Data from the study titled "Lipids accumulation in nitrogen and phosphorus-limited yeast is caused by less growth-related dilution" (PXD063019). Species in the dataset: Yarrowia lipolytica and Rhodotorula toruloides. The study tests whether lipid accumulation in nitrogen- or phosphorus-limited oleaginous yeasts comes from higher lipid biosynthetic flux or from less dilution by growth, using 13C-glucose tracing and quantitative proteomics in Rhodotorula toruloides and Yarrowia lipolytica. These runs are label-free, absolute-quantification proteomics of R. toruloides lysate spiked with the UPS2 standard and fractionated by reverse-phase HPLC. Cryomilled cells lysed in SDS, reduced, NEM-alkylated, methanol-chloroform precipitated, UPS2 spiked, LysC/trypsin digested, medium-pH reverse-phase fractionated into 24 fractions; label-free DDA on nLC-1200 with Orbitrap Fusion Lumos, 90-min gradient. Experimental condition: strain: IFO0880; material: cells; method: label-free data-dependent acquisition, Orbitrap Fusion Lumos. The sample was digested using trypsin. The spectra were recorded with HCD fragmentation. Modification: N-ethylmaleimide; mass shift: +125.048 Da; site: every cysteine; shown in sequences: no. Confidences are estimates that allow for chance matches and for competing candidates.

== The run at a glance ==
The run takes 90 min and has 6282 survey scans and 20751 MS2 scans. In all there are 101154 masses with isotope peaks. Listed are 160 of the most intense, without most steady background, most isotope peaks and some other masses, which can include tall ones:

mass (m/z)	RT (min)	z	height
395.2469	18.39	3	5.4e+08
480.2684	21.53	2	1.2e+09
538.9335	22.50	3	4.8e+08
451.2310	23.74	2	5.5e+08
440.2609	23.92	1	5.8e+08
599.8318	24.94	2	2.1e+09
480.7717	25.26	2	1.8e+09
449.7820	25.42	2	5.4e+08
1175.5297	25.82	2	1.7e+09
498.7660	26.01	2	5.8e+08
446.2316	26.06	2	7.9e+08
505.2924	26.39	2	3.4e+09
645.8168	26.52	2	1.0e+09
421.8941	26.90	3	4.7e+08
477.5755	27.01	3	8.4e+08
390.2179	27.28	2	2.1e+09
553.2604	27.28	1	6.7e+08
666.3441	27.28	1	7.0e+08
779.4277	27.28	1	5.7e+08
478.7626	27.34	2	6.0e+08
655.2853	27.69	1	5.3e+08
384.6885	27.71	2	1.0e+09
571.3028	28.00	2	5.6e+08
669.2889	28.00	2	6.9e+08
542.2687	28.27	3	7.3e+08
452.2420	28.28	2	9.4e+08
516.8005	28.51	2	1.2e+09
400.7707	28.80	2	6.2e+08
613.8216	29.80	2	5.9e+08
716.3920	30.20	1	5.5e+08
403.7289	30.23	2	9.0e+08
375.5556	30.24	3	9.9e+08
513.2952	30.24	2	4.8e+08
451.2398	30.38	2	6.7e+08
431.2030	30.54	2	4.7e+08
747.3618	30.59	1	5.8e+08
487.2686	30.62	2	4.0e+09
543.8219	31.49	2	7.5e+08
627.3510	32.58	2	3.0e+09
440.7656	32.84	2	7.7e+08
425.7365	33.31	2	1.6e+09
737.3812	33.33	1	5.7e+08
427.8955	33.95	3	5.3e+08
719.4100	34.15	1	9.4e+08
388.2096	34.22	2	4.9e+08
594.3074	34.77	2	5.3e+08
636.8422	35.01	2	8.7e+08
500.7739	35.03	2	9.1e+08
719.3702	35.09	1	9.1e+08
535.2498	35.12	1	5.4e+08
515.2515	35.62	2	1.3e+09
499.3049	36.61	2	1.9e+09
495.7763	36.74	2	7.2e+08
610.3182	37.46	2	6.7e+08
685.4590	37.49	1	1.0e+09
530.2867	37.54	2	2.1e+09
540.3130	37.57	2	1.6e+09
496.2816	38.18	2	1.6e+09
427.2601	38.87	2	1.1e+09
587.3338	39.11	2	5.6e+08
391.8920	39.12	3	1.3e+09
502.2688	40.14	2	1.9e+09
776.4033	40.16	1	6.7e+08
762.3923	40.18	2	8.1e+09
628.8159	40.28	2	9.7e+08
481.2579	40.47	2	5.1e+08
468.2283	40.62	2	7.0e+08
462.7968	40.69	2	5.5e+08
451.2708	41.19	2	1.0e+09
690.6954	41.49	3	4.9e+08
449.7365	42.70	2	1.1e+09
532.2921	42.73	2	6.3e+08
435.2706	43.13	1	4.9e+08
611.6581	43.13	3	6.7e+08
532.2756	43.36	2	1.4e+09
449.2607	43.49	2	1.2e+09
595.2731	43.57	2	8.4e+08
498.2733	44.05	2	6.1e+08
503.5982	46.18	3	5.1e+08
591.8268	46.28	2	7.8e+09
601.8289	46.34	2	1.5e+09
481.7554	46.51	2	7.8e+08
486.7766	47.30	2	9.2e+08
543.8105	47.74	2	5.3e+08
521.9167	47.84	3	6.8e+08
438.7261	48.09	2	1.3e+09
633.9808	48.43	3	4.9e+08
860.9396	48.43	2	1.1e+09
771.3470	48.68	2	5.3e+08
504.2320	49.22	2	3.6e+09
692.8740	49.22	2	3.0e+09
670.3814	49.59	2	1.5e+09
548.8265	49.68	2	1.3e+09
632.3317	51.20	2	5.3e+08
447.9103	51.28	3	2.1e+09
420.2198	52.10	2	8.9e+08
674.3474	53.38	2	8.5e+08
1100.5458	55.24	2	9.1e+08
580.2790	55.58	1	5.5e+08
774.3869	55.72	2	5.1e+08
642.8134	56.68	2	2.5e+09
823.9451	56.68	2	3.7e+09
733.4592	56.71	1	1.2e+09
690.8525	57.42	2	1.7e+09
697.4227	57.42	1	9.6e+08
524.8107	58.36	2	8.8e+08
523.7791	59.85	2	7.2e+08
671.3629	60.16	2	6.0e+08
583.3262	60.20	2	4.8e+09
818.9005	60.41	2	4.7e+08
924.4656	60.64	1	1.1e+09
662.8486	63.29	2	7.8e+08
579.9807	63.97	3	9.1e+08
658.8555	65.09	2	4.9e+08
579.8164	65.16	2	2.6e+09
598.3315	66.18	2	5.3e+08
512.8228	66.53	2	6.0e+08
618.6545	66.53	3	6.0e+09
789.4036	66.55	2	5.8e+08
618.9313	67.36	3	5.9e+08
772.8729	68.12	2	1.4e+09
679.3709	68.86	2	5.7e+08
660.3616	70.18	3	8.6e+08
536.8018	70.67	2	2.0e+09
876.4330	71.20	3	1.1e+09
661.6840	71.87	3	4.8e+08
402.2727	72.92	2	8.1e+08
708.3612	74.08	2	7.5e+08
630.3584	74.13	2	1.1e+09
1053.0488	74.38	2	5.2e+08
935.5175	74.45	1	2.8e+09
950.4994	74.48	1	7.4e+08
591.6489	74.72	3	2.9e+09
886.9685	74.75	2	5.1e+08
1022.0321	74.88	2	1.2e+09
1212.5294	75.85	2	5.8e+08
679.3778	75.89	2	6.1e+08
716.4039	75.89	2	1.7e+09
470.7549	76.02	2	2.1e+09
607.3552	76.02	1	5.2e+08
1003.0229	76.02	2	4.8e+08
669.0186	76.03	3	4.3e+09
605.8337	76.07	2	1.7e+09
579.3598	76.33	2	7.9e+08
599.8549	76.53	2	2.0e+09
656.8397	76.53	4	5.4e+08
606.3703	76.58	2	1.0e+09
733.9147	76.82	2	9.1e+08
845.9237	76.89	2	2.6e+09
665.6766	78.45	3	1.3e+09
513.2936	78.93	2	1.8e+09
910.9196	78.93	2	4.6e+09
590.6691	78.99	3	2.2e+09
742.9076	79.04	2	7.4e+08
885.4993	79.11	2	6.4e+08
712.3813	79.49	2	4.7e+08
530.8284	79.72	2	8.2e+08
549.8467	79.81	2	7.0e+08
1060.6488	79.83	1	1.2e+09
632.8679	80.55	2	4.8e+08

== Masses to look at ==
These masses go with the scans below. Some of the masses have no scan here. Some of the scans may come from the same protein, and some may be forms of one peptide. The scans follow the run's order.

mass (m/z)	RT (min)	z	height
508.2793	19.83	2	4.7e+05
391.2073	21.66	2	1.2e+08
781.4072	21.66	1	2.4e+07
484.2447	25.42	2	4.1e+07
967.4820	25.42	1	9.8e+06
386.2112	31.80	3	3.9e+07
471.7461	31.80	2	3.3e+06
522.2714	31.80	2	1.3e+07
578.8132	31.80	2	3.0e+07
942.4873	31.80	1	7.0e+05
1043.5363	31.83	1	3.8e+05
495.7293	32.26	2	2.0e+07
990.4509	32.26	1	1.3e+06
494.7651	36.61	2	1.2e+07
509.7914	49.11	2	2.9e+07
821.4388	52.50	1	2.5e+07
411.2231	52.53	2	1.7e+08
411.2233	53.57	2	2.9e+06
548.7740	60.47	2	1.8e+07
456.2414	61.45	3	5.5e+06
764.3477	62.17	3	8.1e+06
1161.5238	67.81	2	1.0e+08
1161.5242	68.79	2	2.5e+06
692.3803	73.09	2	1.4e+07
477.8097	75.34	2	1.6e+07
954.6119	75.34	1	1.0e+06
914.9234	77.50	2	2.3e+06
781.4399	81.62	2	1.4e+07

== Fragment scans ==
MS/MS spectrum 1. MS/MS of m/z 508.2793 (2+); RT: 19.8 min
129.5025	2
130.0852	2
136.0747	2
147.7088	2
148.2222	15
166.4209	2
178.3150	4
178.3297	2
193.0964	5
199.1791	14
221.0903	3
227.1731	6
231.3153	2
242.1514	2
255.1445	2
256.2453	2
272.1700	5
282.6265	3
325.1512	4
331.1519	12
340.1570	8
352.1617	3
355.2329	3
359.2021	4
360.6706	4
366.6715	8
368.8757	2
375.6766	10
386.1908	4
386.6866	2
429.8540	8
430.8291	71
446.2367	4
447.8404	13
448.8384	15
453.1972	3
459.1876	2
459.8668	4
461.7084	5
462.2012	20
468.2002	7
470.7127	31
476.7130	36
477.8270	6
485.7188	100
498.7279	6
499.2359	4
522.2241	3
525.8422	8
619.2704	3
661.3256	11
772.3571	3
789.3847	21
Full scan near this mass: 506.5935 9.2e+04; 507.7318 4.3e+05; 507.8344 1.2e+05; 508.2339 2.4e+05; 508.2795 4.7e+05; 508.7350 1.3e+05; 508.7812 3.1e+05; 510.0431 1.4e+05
Identified fragments:
- 272.1700: y2 +PR
- 359.2021: y3 +S
- 446.2367: y4 +S
- 661.3256: y6 +NT
- 789.3847: y7 +Q
- 227.1731: b2 +IL
- 355.2329: b3 +Q
- 255.1445: y2-NH3
- 772.3571: y7-NH3
- 386.1908: y7-H2O 2+
- 386.6866: y7-NH3 2+
- 199.1791: a2
Proposed peptides:
* ILQNTSSPR - 0.75
Source protein: eIF-2-alpha kinase activator GCN1 (FGENESH: predicted gene_2.539, A0A0K3C738), if the peptide is right

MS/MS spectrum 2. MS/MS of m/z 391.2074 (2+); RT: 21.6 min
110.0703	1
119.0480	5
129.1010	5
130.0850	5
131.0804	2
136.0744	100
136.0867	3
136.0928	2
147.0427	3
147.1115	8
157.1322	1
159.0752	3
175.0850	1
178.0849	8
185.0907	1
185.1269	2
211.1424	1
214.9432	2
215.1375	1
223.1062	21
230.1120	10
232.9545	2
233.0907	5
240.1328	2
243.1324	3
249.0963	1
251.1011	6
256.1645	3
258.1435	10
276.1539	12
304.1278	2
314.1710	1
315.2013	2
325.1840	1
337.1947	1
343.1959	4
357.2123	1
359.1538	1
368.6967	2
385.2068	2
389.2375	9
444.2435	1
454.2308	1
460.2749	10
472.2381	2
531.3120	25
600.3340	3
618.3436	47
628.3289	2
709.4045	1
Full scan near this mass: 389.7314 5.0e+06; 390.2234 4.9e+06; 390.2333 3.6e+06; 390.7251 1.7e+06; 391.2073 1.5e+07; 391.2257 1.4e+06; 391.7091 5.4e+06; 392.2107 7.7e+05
Identified fragments:
- 147.1115: y1 +K
- 276.1539: y2 +E
- 389.2375: y3 +L
- 460.2749: y4 +A
- 531.3120: y5 +A
- 618.3436: y6 +S
- 251.1011: b2 +YS
- 129.1010: y1-H2O
- 130.0850: y1-NH3
- 258.1435: y2-H2O
- 600.3340: y6-H2O
- 233.0907: b2-H2O
- 304.1278: b3-H2O
- 223.1062: a2
- 131.0804: internal-SA-CO
- 157.1322: internal-AL-CO
- 159.0752: internal-SA
- 185.1269: internal-AL
- 215.1375: internal-LE-CO
- 230.1120: internal-SAA
- 243.1324: internal-LE
- 256.1645: internal-AAL
- 314.1710: internal-ALE
- 343.1959: internal-SAAL
- 385.2068: internal-AALE
- 136.0744: Y immonium
Proposed peptides:
* YSAALEK - 0.99
Source protein: Sulfide:quinone oxidoreductase, mitochondrial (AAT19DRAFT_13564, A0A2T0ABX1)

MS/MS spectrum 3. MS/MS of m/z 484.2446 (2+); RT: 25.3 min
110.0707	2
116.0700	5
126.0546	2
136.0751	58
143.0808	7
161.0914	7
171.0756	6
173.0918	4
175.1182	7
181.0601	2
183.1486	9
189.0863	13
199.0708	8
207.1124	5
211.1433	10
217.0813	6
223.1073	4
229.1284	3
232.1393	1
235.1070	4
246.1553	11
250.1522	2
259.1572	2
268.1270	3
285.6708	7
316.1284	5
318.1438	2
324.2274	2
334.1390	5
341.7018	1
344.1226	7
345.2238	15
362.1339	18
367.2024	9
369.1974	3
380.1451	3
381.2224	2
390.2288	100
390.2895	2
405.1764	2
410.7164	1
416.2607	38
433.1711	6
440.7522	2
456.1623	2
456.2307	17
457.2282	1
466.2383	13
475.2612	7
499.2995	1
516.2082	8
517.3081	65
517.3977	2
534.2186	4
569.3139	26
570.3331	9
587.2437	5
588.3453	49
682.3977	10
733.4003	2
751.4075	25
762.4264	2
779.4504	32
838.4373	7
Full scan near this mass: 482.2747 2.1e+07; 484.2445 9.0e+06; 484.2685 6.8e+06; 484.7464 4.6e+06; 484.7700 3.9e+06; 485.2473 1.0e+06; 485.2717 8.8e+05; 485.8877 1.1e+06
Identified fragments:
- 175.1182: y1 +R
- 246.1553: y2 +A
- 345.2238: y3 +V
- 416.2607: y4 +A
- 517.3081: y5 +T
- 259.1572: y5 2+
- 588.3453: y6 +A
- 751.4075: y7 +Y
- 838.4373: y8 +S
- 217.0813: b2 +ES
- 380.1451: b3 +Y
- 229.1284: y2-NH3
- 499.2995: y5-H2O
- 250.1522: y5-H2O 2+
- 570.3331: y6-H2O
- 285.6708: y6-H2O 2+
- 733.4003: y7-H2O
- 367.2024: y7-H2O 2+
- 410.7164: y8-H2O 2+
- 199.0708: b2-H2O
- 362.1339: b3-H2O
- 433.1711: b4-H2O
- 534.2186: b5-H2O
- 189.0863: a2
- 173.0918: internal-AT
- 207.1124: internal-YA-CO
- 235.1070: internal-YA
- 136.0751: Y immonium
Proposed peptides:
* ESYATAVAR - 0.99
Source protein: eIF-2-alpha kinase activator GCN1 (FGENESH: predicted gene_2.539, A0A0K3C738)

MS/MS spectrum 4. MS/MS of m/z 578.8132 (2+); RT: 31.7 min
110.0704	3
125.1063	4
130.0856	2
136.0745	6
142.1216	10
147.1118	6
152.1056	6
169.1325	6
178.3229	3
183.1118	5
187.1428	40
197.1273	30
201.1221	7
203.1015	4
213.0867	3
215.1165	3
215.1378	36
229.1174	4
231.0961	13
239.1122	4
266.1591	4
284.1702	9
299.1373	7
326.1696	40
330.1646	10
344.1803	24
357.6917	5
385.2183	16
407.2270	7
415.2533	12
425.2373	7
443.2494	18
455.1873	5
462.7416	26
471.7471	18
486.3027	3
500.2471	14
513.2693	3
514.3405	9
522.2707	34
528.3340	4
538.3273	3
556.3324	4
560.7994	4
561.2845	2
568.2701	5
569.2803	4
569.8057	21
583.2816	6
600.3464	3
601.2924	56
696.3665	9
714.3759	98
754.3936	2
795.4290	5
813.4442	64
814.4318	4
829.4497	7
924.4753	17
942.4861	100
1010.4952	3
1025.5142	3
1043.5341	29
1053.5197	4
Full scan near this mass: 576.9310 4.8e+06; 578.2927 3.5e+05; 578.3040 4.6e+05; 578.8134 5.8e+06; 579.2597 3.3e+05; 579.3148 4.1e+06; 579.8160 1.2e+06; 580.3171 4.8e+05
Identified fragments:
- 147.1118: y1 +K
- 284.1702: y2 +H
- 385.2183: y3 +T
- 500.2471: y4 +D
- 601.2924: y5 +T
- 714.3759: y6 +L
- 357.6917: y6 2+
- 813.4442: y7 +V
- 407.2270: y7 2+
- 942.4861: y8 +E
- 471.7471: y8 2+
- 1043.5341: y9 +T
- 522.2707: y9 2+
- 215.1378: b2 +LT
- 344.1803: b3 +E
- 443.2494: b4 +V
- 556.3324: b5 +L
- 130.0856: y1-NH3
- 266.1591: y2-H2O
- 583.2816: y5-H2O
- 696.3665: y6-H2O
- 795.4290: y7-H2O
- 924.4753: y8-H2O
- 462.7416: y8-H2O 2+
- 1025.5142: y9-H2O
- 513.2693: y9-H2O 2+
- 197.1273: b2-H2O
- 326.1696: b3-H2O
- 425.2373: b4-H2O
- 538.3273: b5-H2O
- 754.3936: b7-H2O
- 187.1428: a2
- 415.2533: a4
- 528.3340: a5
- 569.8057: prec-H2O 2+
- 201.1221: internal-EV-CO
- 203.1015: internal-TE-CO
- 213.0867: internal-TE-H2O
- 229.1174: internal-EV
- 231.0961: internal-TE
- 239.1122: internal-TH
- 330.1646: internal-TEV
- 455.1873: internal-TDTH
- 110.0704: H immonium
Proposed peptides:
* LTEVLTDTHK - 0.99
Source protein: eIF-2-alpha kinase activator GCN1 (FGENESH: predicted gene_2.539, A0A0K3C738)

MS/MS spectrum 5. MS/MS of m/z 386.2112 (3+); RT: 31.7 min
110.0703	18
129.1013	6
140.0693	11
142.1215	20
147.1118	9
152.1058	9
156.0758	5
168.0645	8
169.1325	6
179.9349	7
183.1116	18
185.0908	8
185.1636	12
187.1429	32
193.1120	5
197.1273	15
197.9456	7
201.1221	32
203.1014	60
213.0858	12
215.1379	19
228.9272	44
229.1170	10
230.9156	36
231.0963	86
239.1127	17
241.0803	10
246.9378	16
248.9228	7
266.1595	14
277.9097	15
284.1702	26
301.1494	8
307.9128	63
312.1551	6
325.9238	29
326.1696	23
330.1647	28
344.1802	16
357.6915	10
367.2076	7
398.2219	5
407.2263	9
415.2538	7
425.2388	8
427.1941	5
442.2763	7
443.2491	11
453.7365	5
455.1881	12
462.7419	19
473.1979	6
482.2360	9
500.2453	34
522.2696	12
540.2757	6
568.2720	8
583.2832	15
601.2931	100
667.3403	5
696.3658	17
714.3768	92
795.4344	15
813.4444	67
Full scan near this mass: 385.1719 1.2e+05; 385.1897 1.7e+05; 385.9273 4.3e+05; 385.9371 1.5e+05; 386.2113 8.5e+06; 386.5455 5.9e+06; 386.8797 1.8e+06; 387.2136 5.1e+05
Same neutral mass as scan 4, at another charge and at about the same time. The peaks in common include scan 4's y2, y4, y5, y6, y6 2+, y7, y7 2+ and y9 2+.
Identified fragments:
- 147.1118: y1 +K
- 284.1702: y2 +H
- 193.1120: y3 2+ +T
- 500.2453: y4 +D
- 601.2931: y5 +T
- 301.1494: y5 2+
- 714.3768: y6 +L
- 357.6915: y6 2+
- 813.4444: y7 +V
- 407.2263: y7 2+
- 522.2696: y9 2+ +TE
- 215.1379: b2 +LT
- 344.1802: b3 +E
- 443.2491: b4 +V
- 129.1013: y1-H2O
- 266.1595: y2-H2O
- 367.2076: y3-H2O
- 482.2360: y4-H2O
- 583.2832: y5-H2O
- 696.3658: y6-H2O
- 795.4344: y7-H2O
- 398.2219: y7-H2O 2+
- 462.7419: y8-H2O 2+
- 197.1273: b2-H2O
- 326.1696: b3-H2O
- 425.2388: b4-H2O
- 187.1429: a2
- 415.2538: a4
- 201.1221: internal-EV-CO
- 203.1014: internal-TE-CO
- 213.0858: internal-TE-H2O
- 229.1170: internal-EV
- 231.0963: internal-TE
- 239.1127: internal-TH
- 312.1551: internal-TEV-H2O
- 330.1647: internal-TEV
- 455.1881: internal-TDTH
- 110.0703: H immonium
Proposed peptides:
* LTEVLTDTHK - 0.99
Source protein: eIF-2-alpha kinase activator GCN1 (FGENESH: predicted gene_2.539, A0A0K3C738)

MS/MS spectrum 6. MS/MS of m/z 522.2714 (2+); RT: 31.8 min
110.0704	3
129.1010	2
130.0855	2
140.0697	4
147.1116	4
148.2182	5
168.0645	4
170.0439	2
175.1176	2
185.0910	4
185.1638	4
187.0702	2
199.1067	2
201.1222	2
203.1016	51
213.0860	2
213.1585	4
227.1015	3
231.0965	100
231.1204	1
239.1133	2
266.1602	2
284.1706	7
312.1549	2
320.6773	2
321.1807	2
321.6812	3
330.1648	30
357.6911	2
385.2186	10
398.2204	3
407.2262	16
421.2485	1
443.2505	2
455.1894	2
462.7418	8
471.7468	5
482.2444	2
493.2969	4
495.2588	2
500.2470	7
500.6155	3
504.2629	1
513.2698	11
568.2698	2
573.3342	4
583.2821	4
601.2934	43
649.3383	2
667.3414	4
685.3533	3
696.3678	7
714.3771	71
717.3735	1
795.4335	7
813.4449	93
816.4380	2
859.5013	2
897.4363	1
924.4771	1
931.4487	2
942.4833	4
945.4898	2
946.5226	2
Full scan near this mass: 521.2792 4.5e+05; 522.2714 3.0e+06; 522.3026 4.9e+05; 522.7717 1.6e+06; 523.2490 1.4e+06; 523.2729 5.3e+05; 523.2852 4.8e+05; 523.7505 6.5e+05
Against scan 5, this peptide measures about 113.08 Da lighter. The two peak together, so the shorter may have broken off the longer in the ion source. Shared peaks include scan 5's y1, y2, y4, y5, y6, y6 2+, y7 and y7 2+. Shifted by that mass: scan 5's b3 to 231.0965 (b2 here), b4 to 330.1648 (b3 here).
Identified fragments:
- 147.1116: y1 +K
- 284.1706: y2 +H
- 385.2186: y3 +T
- 500.2470: y4 +D
- 601.2934: y5 +T
- 714.3771: y6 +L
- 357.6911: y6 2+
- 813.4449: y7 +V
- 407.2262: y7 2+
- 942.4833: y8 +E
- 471.7468: y8 2+
- 231.0965: b2 +TE
- 330.1648: b3 +V
- 443.2505: b4 +L
- 897.4363: b8
- 129.1010: y1-H2O
- 130.0855: y1-NH3
- 266.1602: y2-H2O
- 583.2821: y5-H2O
- 696.3678: y6-H2O
- 795.4335: y7-H2O
- 398.2204: y7-H2O 2+
- 924.4771: y8-H2O
- 462.7418: y8-H2O 2+
- 213.0860: b2-H2O
- 312.1549: b3-H2O
- 203.1016: a2
- 513.2698: prec-H2O 2+
- 185.1638: internal-VL-CO
- 213.1585: internal-VL
- 239.1133: internal-TH
- 455.1894: internal-TDTH
- 110.0704: H immonium
Proposed peptides:
* TEVLTDTHK - 0.99
Source protein: eIF-2-alpha kinase activator GCN1 (FGENESH: predicted gene_2.539, A0A0K3C738)

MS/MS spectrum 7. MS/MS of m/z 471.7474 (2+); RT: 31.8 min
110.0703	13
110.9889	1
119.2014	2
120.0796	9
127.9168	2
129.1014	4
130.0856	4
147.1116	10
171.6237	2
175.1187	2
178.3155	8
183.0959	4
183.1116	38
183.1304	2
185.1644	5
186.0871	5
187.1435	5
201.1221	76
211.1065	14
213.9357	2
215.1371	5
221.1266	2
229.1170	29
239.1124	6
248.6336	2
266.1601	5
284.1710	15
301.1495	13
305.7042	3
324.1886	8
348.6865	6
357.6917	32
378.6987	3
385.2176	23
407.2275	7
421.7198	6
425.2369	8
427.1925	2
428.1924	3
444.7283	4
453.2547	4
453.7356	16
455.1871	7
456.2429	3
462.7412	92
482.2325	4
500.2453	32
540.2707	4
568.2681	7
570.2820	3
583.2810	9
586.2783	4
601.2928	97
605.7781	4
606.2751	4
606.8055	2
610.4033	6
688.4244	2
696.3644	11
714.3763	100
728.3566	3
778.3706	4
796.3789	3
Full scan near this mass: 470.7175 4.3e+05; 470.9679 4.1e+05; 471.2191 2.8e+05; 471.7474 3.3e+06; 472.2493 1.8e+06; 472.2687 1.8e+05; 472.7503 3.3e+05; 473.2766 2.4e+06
Against scan 6, this peptide measures about 101.05 Da lighter. The two peak together, so the shorter may have broken off the longer in the ion source. Recurring here: that scan's y1, y2, y3, y4, y5, y6, y6 2+ and y7 2+. Moved by the same mass: scan 6's b3 to 229.1170 (b2 here), b8 to 796.3789 (b7 here).
Identified fragments:
- 147.1116: y1 +K
- 284.1710: y2 +H
- 385.2176: y3 +T
- 500.2453: y4 +D
- 601.2928: y5 +T
- 301.1495: y5 2+
- 714.3763: y6 +L
- 357.6917: y6 2+
- 407.2275: y7 2+ +V
- 229.1170: b2 +EV
- 796.3789: b7
- 129.1014: y1-H2O
- 130.0856: y1-NH3
- 266.1601: y2-H2O
- 482.2325: y4-H2O
- 583.2810: y5-H2O
- 696.3644: y6-H2O
- 348.6865: y6-H2O 2+
- 211.1065: b2-H2O
- 324.1886: b3-H2O
- 425.2369: b4-H2O
- 540.2707: b5-H2O
- 778.3706: b7-H2O
- 201.1221: a2
- 462.7412: prec-H2O 2+
- 187.1435: internal-LT-CO
- 215.1371: internal-LT
- 239.1124: internal-TH
- 455.1871: internal-TDTH
- 110.0703: H immonium
Proposed peptides:
* EVLTDTHK - 0.99
Source protein: eIF-2-alpha kinase activator GCN1 (FGENESH: predicted gene_2.539, A0A0K3C738)

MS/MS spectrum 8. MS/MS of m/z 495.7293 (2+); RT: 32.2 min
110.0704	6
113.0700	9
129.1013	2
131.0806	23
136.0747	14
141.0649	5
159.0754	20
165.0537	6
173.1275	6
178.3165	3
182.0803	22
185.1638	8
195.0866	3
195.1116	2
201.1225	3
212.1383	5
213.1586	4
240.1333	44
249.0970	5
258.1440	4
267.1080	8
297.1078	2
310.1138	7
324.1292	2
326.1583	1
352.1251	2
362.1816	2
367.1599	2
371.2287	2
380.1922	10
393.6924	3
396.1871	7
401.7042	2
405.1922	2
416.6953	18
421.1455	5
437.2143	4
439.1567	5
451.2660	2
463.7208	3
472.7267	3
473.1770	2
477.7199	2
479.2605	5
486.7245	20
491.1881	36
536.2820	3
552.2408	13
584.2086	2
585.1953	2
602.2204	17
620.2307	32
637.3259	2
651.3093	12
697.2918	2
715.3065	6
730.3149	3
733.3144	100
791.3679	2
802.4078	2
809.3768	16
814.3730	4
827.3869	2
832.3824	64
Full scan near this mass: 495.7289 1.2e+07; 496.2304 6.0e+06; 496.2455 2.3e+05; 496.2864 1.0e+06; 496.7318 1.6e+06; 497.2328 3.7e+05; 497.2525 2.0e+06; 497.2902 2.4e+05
Identified fragments:
- 182.0803: y1 +Y
- 297.1078: y2 +D
- 491.1881: y4 +HG
- 620.2307: y5 +E
- 733.3144: y6 +L
- 367.1599: y6 2+
- 832.3824: y7 +V
- 416.6953: y7 2+
- 159.0754: b2 +GT
- 258.1440: b3 +V
- 371.2287: b4 +L
- 637.3259: b6 +EH
- 809.3768: b8 +GD
- 405.1922: b8 2+
- 473.1770: y4-H2O
- 602.2204: y5-H2O
- 715.3065: y6-H2O
- 814.3730: y7-H2O
- 141.0649: b2-H2O
- 240.1333: b3-H2O
- 791.3679: b8-H2O
- 396.1871: b8-H2O 2+
- 131.0806: a2
- 486.7245: prec-H2O 2+
- 173.1275: internal-TV-CO
- 185.1638: internal-VL-CO
- 195.0866: internal-HG
- 201.1225: internal-TV
- 213.1586: internal-VL
- 249.0970: internal-EH-H2O
- 267.1080: internal-EH
- 310.1138: internal-HGD
- 324.1292: internal-EHG
- 362.1816: internal-LEH-H2O
- 380.1922: internal-LEH
- 437.2143: internal-LEHG
- 439.1567: internal-EHGD
- 479.2605: internal-VLEH
- 110.0704: H immonium
- 136.0747: Y immonium
Proposed peptides:
* GTVLEHGDY - 0.99
Source protein: Ribosomal protein L16p/L10e-domain containing protein (AAT19DRAFT_13318, A0A2T0AE58)

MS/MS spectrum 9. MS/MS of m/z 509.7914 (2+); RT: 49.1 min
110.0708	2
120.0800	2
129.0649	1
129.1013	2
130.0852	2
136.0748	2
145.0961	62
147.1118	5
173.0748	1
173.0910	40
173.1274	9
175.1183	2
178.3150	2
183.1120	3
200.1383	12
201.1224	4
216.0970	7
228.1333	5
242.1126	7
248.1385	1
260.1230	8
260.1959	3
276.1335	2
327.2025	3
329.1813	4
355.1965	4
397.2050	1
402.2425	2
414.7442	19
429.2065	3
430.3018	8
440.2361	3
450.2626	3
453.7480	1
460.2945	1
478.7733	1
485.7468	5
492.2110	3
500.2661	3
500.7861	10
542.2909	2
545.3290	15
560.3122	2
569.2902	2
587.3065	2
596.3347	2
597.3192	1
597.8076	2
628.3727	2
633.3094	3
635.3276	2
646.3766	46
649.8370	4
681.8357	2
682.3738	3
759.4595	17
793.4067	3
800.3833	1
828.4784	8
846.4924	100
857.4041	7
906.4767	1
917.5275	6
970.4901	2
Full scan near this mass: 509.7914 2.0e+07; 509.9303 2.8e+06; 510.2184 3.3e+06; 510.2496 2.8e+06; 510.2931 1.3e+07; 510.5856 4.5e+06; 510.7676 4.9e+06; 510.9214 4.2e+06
Identified fragments:
- 147.1118: y1 +K
- 260.1959: y2 +I
- 430.3018: y4 +GL
- 545.3290: y5 +N[+0.9840]
- 646.3766: y6 +T
- 759.4595: y7 +L
- 846.4924: y8 +S
- 917.5275: y9 +A
- 173.0910: b2 +TA
- 260.1230: b3 +S
- 129.1013: y1-H2O
- 130.0852: y1-NH3
- 628.3727: y6-H2O
- 828.4784: y8-H2O
- 414.7442: y8-H2O 2+
- 450.2626: y9-H2O 2+
- 242.1126: b3-H2O
- 355.1965: b4-H2O
- 145.0961: a2
- 500.7861: prec-H2O 2+
- 173.1274: internal-SL-CO
- 183.1120: internal-SL-H2O
- 201.1224: internal-SL
Proposed peptides:
* TASLTN[+0.9840]GLIK - 0.99
Source protein: eIF-2-alpha kinase activator GCN1 (FGENESH: predicted gene_2.539, A0A0K3C738)

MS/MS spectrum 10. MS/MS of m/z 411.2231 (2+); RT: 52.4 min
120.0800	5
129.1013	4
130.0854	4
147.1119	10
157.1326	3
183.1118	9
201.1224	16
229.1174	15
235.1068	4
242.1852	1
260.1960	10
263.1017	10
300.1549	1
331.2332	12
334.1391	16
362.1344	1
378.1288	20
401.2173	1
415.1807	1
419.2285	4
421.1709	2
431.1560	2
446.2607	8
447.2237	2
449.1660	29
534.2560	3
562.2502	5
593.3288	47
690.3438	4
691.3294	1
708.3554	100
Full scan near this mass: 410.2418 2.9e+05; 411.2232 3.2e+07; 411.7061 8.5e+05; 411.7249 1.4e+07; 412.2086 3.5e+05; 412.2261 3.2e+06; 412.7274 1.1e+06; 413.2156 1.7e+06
Identified fragments:
- 147.1119: y1 +K
- 260.1960: y2 +I
- 331.2332: y3 +A
- 446.2607: y4 +D
- 593.3288: y5 +F
- 708.3554: y6 +D
- 229.1174: b2 +ID
- 562.2502: b5 +FDA
- 129.1013: y1-H2O
- 130.0854: y1-NH3
- 242.1852: y2-H2O
- 690.3438: y6-H2O
- 691.3294: y6-NH3
- 201.1224: a2
- 534.2560: a5
- 235.1068: internal-DF-CO
- 263.1017: internal-DF
- 300.1549: internal-DAI
- 334.1391: internal-FDA
- 378.1288: internal-DFD
- 447.2237: internal-FDAI
- 449.1660: internal-DFDA
- 120.0800: F immonium
Proposed peptides:
* IDFDAIK - 0.99
Source protein: Sulfide:quinone oxidoreductase, mitochondrial (AAT19DRAFT_13564, A0A2T0ABX1)

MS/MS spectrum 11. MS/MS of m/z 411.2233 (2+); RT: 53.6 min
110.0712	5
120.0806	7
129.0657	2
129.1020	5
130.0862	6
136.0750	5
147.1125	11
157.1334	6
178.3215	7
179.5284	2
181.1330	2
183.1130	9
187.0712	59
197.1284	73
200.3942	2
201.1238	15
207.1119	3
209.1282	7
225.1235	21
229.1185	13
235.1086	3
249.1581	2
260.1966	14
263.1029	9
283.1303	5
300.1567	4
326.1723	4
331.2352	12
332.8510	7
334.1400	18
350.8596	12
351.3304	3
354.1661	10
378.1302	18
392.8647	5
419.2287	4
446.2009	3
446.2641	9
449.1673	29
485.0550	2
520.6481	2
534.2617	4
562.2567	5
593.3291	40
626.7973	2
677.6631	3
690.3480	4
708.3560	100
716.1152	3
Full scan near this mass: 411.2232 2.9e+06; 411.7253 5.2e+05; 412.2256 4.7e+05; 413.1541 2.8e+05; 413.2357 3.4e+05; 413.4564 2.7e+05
The same precursor as scan 10. The peaks in common include scan 10's b2, b5, y1, y2, y3, y4, y5 and y6.
Identified fragments:
- 147.1125: y1 +K
- 260.1966: y2 +I
- 331.2352: y3 +A
- 446.2641: y4 +D
- 593.3291: y5 +F
- 708.3560: y6 +D
- 229.1185: b2 +ID
- 562.2567: b5 +FDA
- 129.1020: y1-H2O
- 130.0862: y1-NH3
- 690.3480: y6-H2O
- 201.1238: a2
- 300.1567: internal-DAI
- 334.1400: internal-FDA
- 378.1302: internal-DFD
- 449.1673: internal-DFDA
- 120.0806: F immonium
Proposed peptides:
* IDFDAIK - 0.99
Source protein: Sulfide:quinone oxidoreductase, mitochondrial (AAT19DRAFT_13564, A0A2T0ABX1)

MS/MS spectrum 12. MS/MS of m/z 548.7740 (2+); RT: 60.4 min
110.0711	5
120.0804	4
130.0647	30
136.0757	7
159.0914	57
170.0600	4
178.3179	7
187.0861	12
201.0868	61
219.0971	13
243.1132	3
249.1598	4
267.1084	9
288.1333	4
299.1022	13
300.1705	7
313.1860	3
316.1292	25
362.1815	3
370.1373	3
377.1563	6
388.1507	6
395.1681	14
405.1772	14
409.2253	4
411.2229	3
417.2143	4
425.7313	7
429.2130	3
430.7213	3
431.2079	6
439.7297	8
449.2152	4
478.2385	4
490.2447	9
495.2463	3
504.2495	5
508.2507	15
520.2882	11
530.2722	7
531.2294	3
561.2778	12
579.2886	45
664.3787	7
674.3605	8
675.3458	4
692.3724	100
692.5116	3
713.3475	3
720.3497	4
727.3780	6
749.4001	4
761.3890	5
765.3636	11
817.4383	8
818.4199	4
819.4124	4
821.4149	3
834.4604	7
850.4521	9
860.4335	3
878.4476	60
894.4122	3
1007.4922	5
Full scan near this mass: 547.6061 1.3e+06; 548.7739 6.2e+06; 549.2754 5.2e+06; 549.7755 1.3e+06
Identified fragments:
- 219.0971: y2 +EA
- 405.1772: y3 +W
- 267.1084: b2 +EH
- 395.1681: b3 +Q
- 508.2507: b4 +I
- 579.2886: b5 +A
- 692.3724: b6 +L
- 878.4476: b7 +W
- 439.7297: b7 2+
- 1007.4922: b8 +E
- 504.2495: b8 2+
- 201.0868: y2-H2O
- 377.1563: b3-H2O
- 490.2447: b4-H2O
- 561.2778: b5-H2O
- 674.3605: b6-H2O
- 675.3458: b6-NH3
- 860.4335: b7-H2O
- 430.7213: b7-H2O 2+
- 495.2463: b8-H2O 2+
- 664.3787: a6
- 850.4521: a7
- 288.1333: internal-WE-CO
- 300.1705: internal-LW
- 313.1860: internal-QIA
- 316.1292: internal-WE
- 429.2130: internal-LWE
- 110.0711: H immonium
- 159.0914: W immonium
Proposed peptides:
* EHQIALWEA - 0.99
Source protein: eIF-2-alpha kinase activator GCN1 (FGENESH: predicted gene_2.539, A0A0K3C738)

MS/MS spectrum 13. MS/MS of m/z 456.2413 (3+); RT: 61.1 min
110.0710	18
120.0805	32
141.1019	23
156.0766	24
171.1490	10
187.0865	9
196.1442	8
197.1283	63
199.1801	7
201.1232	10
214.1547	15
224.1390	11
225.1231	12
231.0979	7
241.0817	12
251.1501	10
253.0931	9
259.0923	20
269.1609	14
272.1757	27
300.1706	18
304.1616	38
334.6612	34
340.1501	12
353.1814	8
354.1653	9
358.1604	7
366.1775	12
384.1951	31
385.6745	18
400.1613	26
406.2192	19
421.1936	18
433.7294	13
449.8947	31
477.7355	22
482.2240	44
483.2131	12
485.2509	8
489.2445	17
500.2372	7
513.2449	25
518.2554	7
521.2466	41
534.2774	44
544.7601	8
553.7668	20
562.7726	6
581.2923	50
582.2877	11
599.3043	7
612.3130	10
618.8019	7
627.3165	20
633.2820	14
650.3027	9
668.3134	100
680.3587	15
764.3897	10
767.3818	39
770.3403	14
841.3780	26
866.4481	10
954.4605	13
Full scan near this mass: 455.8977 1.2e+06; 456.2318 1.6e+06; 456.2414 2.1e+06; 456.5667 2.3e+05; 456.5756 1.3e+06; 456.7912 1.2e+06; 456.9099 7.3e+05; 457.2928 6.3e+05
Identified fragments:
- 304.1616: y2 +ER
- 518.2554: y4 +VD
- 633.2820: y5 +D
- 770.3403: y6 +H
- 385.6745: y6 2+
- 841.3780: y7 +A
- 421.1936: y7 2+
- 954.4605: y8 +L
- 477.7355: y8 2+
- 534.2774: y9 2+ +I
- 627.3165: y10 2+ +W
- 300.1706: b2 +LW
- 618.8019: y10-NH3 2+
- 272.1757: a2
- 110.0710: H immonium
Proposed peptides:
* LWILAHDVDER - 0.99
Source protein: eIF-2-alpha kinase activator GCN1 (FGENESH: predicted gene_2.539, A0A0K3C738)

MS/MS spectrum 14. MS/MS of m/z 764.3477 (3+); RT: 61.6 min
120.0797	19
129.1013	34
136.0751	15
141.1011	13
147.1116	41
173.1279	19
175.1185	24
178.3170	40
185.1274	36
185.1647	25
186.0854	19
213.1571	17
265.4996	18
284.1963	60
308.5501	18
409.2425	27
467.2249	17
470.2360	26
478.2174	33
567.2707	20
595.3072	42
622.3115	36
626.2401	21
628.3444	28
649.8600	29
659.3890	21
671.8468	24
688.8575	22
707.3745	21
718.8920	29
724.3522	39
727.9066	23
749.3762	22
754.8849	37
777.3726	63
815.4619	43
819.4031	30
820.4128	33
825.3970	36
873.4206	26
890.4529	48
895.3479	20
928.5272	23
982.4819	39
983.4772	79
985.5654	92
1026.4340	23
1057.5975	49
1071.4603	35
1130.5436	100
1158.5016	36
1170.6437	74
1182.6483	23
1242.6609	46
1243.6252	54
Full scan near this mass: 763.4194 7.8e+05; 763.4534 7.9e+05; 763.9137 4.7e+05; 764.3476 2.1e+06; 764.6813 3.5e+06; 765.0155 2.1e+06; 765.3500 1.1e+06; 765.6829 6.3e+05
Identified fragments: none
Proposed peptides: unidentified

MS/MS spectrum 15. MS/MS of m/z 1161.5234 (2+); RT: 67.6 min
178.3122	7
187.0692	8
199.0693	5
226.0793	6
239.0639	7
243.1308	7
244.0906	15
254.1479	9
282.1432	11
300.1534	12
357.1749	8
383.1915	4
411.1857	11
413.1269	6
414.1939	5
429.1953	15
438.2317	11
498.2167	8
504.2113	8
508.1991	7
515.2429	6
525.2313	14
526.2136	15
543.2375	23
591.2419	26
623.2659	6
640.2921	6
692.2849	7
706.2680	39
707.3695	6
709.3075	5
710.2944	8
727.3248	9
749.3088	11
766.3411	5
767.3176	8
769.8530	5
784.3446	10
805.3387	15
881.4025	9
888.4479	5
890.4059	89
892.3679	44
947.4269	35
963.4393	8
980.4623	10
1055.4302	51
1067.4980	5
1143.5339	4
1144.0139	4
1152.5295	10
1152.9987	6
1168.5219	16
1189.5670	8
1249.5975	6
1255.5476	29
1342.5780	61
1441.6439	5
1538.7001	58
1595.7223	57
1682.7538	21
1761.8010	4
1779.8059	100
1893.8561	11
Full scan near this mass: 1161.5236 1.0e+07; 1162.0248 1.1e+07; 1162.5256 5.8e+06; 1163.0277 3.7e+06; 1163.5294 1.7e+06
Identified fragments:
- 504.2113: y3 +CEK
- 591.2419: y4 +S
- 706.2680: y5 +D
- 805.3387: y6 +V
- 892.3679: y7 +S
- 1055.4302: y8 +Y
- 1168.5219: y9 +I
- 1255.5476: y10 +S
- 1342.5780: y11 +S
- 1441.6439: y12 +V
- 1538.7001: y13 +P
- 769.8530: y13 2+
- 1595.7223: y14 +G
- 1682.7538: y15 +S
- 1779.8059: y16 +P
- 890.4059: y16 2+
- 1893.8561: y17 +N
- 947.4269: y17 2+
- 187.0692: b2 +EG
- 300.1534: b3 +L
- 429.1953: b4 +E
- 543.2375: b5 +N
- 640.2921: b6 +P
- 727.3248: b7 +S
- 784.3446: b8 +G
- 881.4025: b9 +P
- 980.4623: b10 +V
- 1067.4980: b11 +S
- 1761.8010: y16-H2O
- 282.1432: b3-H2O
- 411.1857: b4-H2O
- 525.2313: b5-H2O
- 526.2136: b5-NH3
- 623.2659: b6-NH3
- 709.3075: b7-H2O
- 710.2944: b7-NH3
- 766.3411: b8-H2O
- 767.3176: b8-NH3
- 963.4393: b10-NH3
- 1249.5975: b13-H2O
- 515.2429: a5
- 1152.9987: prec-NH3 2+
- 226.0793: internal-EN-H2O
- 243.1308: internal-LE
- 244.0906: internal-EN
- 254.1479: internal-GPV
- 357.1749: internal-LEN
- 414.1939: internal-GLEN
- 438.2317: internal-PSGPV
Proposed peptides:
* EGLENPSGPVSSIYSVDSCEK - 0.99
Source protein: Sulfide:quinone oxidoreductase, mitochondrial (AAT19DRAFT_13564, A0A2T0ABX1)

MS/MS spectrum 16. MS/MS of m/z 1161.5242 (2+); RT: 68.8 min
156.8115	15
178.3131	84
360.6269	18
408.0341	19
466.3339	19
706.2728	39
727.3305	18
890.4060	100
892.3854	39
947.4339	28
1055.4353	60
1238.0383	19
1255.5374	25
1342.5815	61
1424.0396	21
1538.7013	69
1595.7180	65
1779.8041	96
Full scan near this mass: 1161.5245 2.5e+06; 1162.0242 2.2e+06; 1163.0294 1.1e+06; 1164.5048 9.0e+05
The same precursor as scan 15. The peaks in common include that scan's y8, y10, y11, y13, y14, y16, y16 2+ and y17 2+.
Identified fragments:
- 706.2728: y5
- 892.3854: y7 +SV
- 1055.4353: y8 +Y
- 1255.5374: y10 +SI
- 1342.5815: y11 +S
- 1538.7013: y13 +PV
- 1595.7180: y14 +G
- 1779.8041: y16 +PS
- 890.4060: y16 2+
- 947.4339: y17 2+ +N
- 727.3305: b7
Proposed peptides:
* EGLENPSGPVSSIYSVDSCEK - 0.90
Source protein: Sulfide:quinone oxidoreductase, mitochondrial (AAT19DRAFT_13564, A0A2T0ABX1)

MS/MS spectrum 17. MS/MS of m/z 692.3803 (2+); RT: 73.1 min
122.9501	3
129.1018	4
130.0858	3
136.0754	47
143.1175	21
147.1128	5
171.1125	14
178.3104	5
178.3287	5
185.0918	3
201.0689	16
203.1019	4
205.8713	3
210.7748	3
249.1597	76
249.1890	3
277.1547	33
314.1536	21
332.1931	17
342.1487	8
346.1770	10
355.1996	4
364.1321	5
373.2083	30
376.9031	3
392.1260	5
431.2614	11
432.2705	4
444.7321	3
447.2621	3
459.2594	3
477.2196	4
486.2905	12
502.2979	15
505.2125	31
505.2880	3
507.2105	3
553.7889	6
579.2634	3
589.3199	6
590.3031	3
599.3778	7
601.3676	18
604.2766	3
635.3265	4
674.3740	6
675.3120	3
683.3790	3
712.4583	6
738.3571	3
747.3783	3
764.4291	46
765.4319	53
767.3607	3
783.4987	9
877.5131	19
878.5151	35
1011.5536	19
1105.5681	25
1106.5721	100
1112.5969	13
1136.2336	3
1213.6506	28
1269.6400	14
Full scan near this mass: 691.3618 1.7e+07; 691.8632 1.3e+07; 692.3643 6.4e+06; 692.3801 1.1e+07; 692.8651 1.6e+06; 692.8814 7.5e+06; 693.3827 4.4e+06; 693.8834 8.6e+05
Identified fragments:
- 147.1128: y1 +K
- 486.2905: y4 +LPE
- 599.3778: y5 +I
- 712.4583: y6 +L
- 783.4987: y7 +A
- 1112.5969: y9 +TC
- 1213.6506: y10 +T
- 171.1125: b2 +AV
- 373.2083: b4 +TT
- 1011.5536: b9
- 129.1018: y1-H2O
- 130.0858: y1-NH3
- 355.1996: b4-H2O
- 143.1175: a2
- 683.3790: prec-H2O 2+
Proposed peptides:
* AVTTCALILPEK - 0.99
Source protein: eIF-2-alpha kinase activator GCN1 (FGENESH: predicted gene_2.539, A0A0K3C738)
Looks chimeric with: LYCIYVAVGQK (2+, m/z 691.36): b2 277.1547, y3 332.1931, y4 431.2614, y5 502.2979, b3 505.2125, y6 601.3676, y7 764.4291, y8 877.5131, y9 1105.5681

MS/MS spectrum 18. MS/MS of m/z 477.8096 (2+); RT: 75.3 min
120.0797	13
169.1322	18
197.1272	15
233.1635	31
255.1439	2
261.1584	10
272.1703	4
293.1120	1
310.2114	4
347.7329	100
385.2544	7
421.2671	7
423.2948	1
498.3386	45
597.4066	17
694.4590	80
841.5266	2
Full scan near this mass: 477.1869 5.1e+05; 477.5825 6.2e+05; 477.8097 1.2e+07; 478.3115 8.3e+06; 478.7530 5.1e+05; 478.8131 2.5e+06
Identified fragments:
- 272.1703: y2 +PR
- 385.2544: y3 +I
- 498.3386: y4 +L
- 597.4066: y5 +V
- 694.4590: y6 +P
- 347.7329: y6 2+
- 841.5266: y7 +F
- 421.2671: y7 2+
- 261.1584: b2 +IF
- 255.1439: y2-NH3
- 233.1635: a2
- 169.1322: internal-PV-CO
- 197.1272: internal-PV
- 310.2114: internal-PVL
- 423.2948: internal-PVLI
- 120.0797: F immonium
Proposed peptides:
* IFPVLIPR - 0.99
Source protein: eIF-2-alpha kinase activator GCN1 (FGENESH: predicted gene_2.539, A0A0K3C738)

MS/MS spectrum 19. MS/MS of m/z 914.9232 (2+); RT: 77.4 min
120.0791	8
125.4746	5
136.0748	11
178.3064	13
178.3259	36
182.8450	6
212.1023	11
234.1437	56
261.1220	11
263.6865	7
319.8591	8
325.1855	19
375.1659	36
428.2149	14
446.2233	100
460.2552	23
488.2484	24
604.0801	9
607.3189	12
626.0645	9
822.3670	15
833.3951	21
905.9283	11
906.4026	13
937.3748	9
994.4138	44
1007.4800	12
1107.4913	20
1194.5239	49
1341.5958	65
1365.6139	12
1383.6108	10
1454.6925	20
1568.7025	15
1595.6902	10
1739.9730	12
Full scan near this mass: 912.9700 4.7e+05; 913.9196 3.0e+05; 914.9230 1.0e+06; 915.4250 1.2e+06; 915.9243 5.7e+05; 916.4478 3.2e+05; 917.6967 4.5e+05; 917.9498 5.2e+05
Identified fragments:
- 234.1437: y2 +SK
- 446.2233: y4 +PN[+0.9840]
- 822.3670: y8
- 937.3748: y9 +D
- 994.4138: y10 +G
- 1107.4913: y11 +L
- 1194.5239: y12 +S
- 1341.5958: y13 +F
- 1454.6925: y14 +I
- 1568.7025: y15 +N
- 833.3951: y16 2+ +P
- 261.1220: b2 +YP
- 375.1659: b3 +N
- 488.2484: b4 +I
- 1007.4800: b9
- 1383.6108: b13
- 1595.6902: b15 +PN[+0.9840]
- 428.2149: y4-H2O
- 1365.6139: b13-H2O
- 460.2552: a4
- 905.9283: prec-H2O 2+
- 906.4026: prec-NH3 2+
- 212.1023: internal-PN
- 325.1855: internal-PNI
- 120.0791: F immonium
- 136.0748: Y immonium
Proposed peptides:
* YPNIFSLGDASSMPN[+0.9840]SK - 0.99
Source protein: Sulfide:quinone oxidoreductase, mitochondrial (AAT19DRAFT_13564, A0A2T0ABX1)

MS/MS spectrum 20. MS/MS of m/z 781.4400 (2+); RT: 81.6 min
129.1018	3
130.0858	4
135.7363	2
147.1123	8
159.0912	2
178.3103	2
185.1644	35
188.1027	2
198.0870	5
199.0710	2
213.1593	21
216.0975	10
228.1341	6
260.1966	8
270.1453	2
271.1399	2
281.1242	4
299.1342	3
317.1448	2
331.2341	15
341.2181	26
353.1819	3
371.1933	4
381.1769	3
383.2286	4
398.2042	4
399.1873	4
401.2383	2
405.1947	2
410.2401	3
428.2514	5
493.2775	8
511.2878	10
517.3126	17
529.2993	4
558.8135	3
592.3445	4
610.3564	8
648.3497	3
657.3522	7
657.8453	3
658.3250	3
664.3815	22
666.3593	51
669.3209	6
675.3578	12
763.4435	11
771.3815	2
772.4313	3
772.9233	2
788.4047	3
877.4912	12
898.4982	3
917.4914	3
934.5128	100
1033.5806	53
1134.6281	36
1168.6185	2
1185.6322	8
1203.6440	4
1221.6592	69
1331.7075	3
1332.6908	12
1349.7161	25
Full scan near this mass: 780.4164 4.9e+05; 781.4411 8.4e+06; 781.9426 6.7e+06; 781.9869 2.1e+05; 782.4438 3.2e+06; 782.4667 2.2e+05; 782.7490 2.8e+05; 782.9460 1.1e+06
Identified fragments:
- 147.1123: y1 +K
- 260.1966: y2 +L
- 331.2341: y3 +A
- 517.3126: y4 +W
- 664.3815: y5 +F
- 763.4435: y6 +V
- 877.4912: y7 +N
- 934.5128: y8 +G
- 1033.5806: y9 +V
- 1134.6281: y10 +T
- 1221.6592: y11 +S
- 1349.7161: y12 +Q
- 675.3578: y12 2+
- 213.1593: b2 +LV
- 341.2181: b3 +Q
- 428.2514: b4 +S
- 529.2993: b5 +T
- 898.4982: b9
- 129.1018: y1-H2O
- 130.0858: y1-NH3
- 917.4914: y8-NH3
- 558.8135: y10-H2O 2+
- 1203.6440: y11-H2O
- 1331.7075: y12-H2O
- 1332.6908: y12-NH3
- 666.3593: y12-H2O 2+
- 410.2401: b4-H2O
- 511.2878: b5-H2O
- 610.3564: b6-H2O
- 185.1644: a2
- 772.4313: prec-H2O 2+
- 772.9233: prec-NH3 2+
- 188.1027: internal-QS-CO
- 198.0870: internal-QS-H2O
- 216.0975: internal-QS
- 228.1341: internal-VQ
- 271.1399: internal-VGN
- 299.1342: internal-QST-H2O
- 317.1448: internal-QST
- 405.1947: internal-FWA
- 159.0912: W immonium
Proposed peptides:
* LVQSTVGNVFWALK - 0.99
Source protein: eIF-2-alpha kinase activator GCN1 (FGENESH: predicted gene_2.539, A0A0K3C738)

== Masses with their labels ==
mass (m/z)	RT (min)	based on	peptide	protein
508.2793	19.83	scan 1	ILQNTSSPR (uncertain)	eIF-2-alpha kinase activator GCN1 (A0A0K3C738), if the peptide is right
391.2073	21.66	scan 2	YSAALEK	Sulfide:quinone oxidoreductase, mitochondrial (A0A2T0ABX1)
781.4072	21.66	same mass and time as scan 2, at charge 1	YSAALEK	Sulfide:quinone oxidoreductase, mitochondrial (A0A2T0ABX1)
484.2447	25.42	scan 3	ESYATAVAR	eIF-2-alpha kinase activator GCN1 (A0A0K3C738)
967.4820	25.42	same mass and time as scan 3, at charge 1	ESYATAVAR	eIF-2-alpha kinase activator GCN1 (A0A0K3C738)
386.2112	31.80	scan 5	LTEVLTDTHK	eIF-2-alpha kinase activator GCN1 (A0A0K3C738)
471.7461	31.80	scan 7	EVLTDTHK	eIF-2-alpha kinase activator GCN1 (A0A0K3C738)
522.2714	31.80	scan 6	TEVLTDTHK	eIF-2-alpha kinase activator GCN1 (A0A0K3C738)
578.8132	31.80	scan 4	LTEVLTDTHK	eIF-2-alpha kinase activator GCN1 (A0A0K3C738)
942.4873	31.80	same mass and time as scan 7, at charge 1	EVLTDTHK	eIF-2-alpha kinase activator GCN1 (A0A0K3C738)
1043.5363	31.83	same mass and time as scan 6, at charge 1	TEVLTDTHK	eIF-2-alpha kinase activator GCN1 (A0A0K3C738)
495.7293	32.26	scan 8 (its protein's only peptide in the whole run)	GTVLEHGDY	Ribosomal protein L16p/L10e-domain containing protein (A0A2T0AE58) (rests on one peptide)
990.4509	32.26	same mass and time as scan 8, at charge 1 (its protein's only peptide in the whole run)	GTVLEHGDY	Ribosomal protein L16p/L10e-domain containing protein (A0A2T0AE58) (rests on one peptide)
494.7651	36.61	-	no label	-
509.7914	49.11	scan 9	TASLTN[+0.9840]GLIK	eIF-2-alpha kinase activator GCN1 (A0A0K3C738)
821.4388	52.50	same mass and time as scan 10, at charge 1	IDFDAIK	Sulfide:quinone oxidoreductase, mitochondrial (A0A2T0ABX1)
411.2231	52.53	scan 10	IDFDAIK	Sulfide:quinone oxidoreductase, mitochondrial (A0A2T0ABX1)
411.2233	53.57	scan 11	IDFDAIK	Sulfide:quinone oxidoreductase, mitochondrial (A0A2T0ABX1)
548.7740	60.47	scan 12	EHQIALWEA	eIF-2-alpha kinase activator GCN1 (A0A0K3C738)
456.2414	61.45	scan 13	LWILAHDVDER	eIF-2-alpha kinase activator GCN1 (A0A0K3C738)
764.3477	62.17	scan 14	no label	-
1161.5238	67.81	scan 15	EGLENPSGPVSSIYSVDSCEK	Sulfide:quinone oxidoreductase, mitochondrial (A0A2T0ABX1)
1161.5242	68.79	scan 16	EGLENPSGPVSSIYSVDSCEK	Sulfide:quinone oxidoreductase, mitochondrial (A0A2T0ABX1)
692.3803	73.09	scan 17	AVTTCALILPEK	eIF-2-alpha kinase activator GCN1 (A0A0K3C738)
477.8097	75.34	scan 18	IFPVLIPR	eIF-2-alpha kinase activator GCN1 (A0A0K3C738)
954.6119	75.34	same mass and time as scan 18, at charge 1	IFPVLIPR	eIF-2-alpha kinase activator GCN1 (A0A0K3C738)
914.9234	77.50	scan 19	YPNIFSLGDASSMPN[+0.9840]SK	Sulfide:quinone oxidoreductase, mitochondrial (A0A2T0ABX1)
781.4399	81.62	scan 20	LVQSTVGNVFWALK	eIF-2-alpha kinase activator GCN1 (A0A0K3C738)

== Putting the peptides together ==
- Scans 2, 10, 11, 15, 16 and 19: 4 peptides of Sulfide:quinone oxidoreductase, mitochondrial (AAT19DRAFT_13564, A0A2T0ABX1). These scans cover residues 142-148, 152-172, 237-243 and 321-337 of its 450 residues.
- Scans 3, 4, 5, 6, 7, 9, 12, 13, 17, 18 and 20: 10 peptides of eIF-2-alpha kinase activator GCN1 (FGENESH: predicted gene_2.539, A0A0K3C738). These scans cover residues 100-109, 466-479, 769-780, 840-848, 1135-1145, 1553-1562, 2090-2097 and 2456-2464 of its 2569 residues. Scan 1 may belong here too.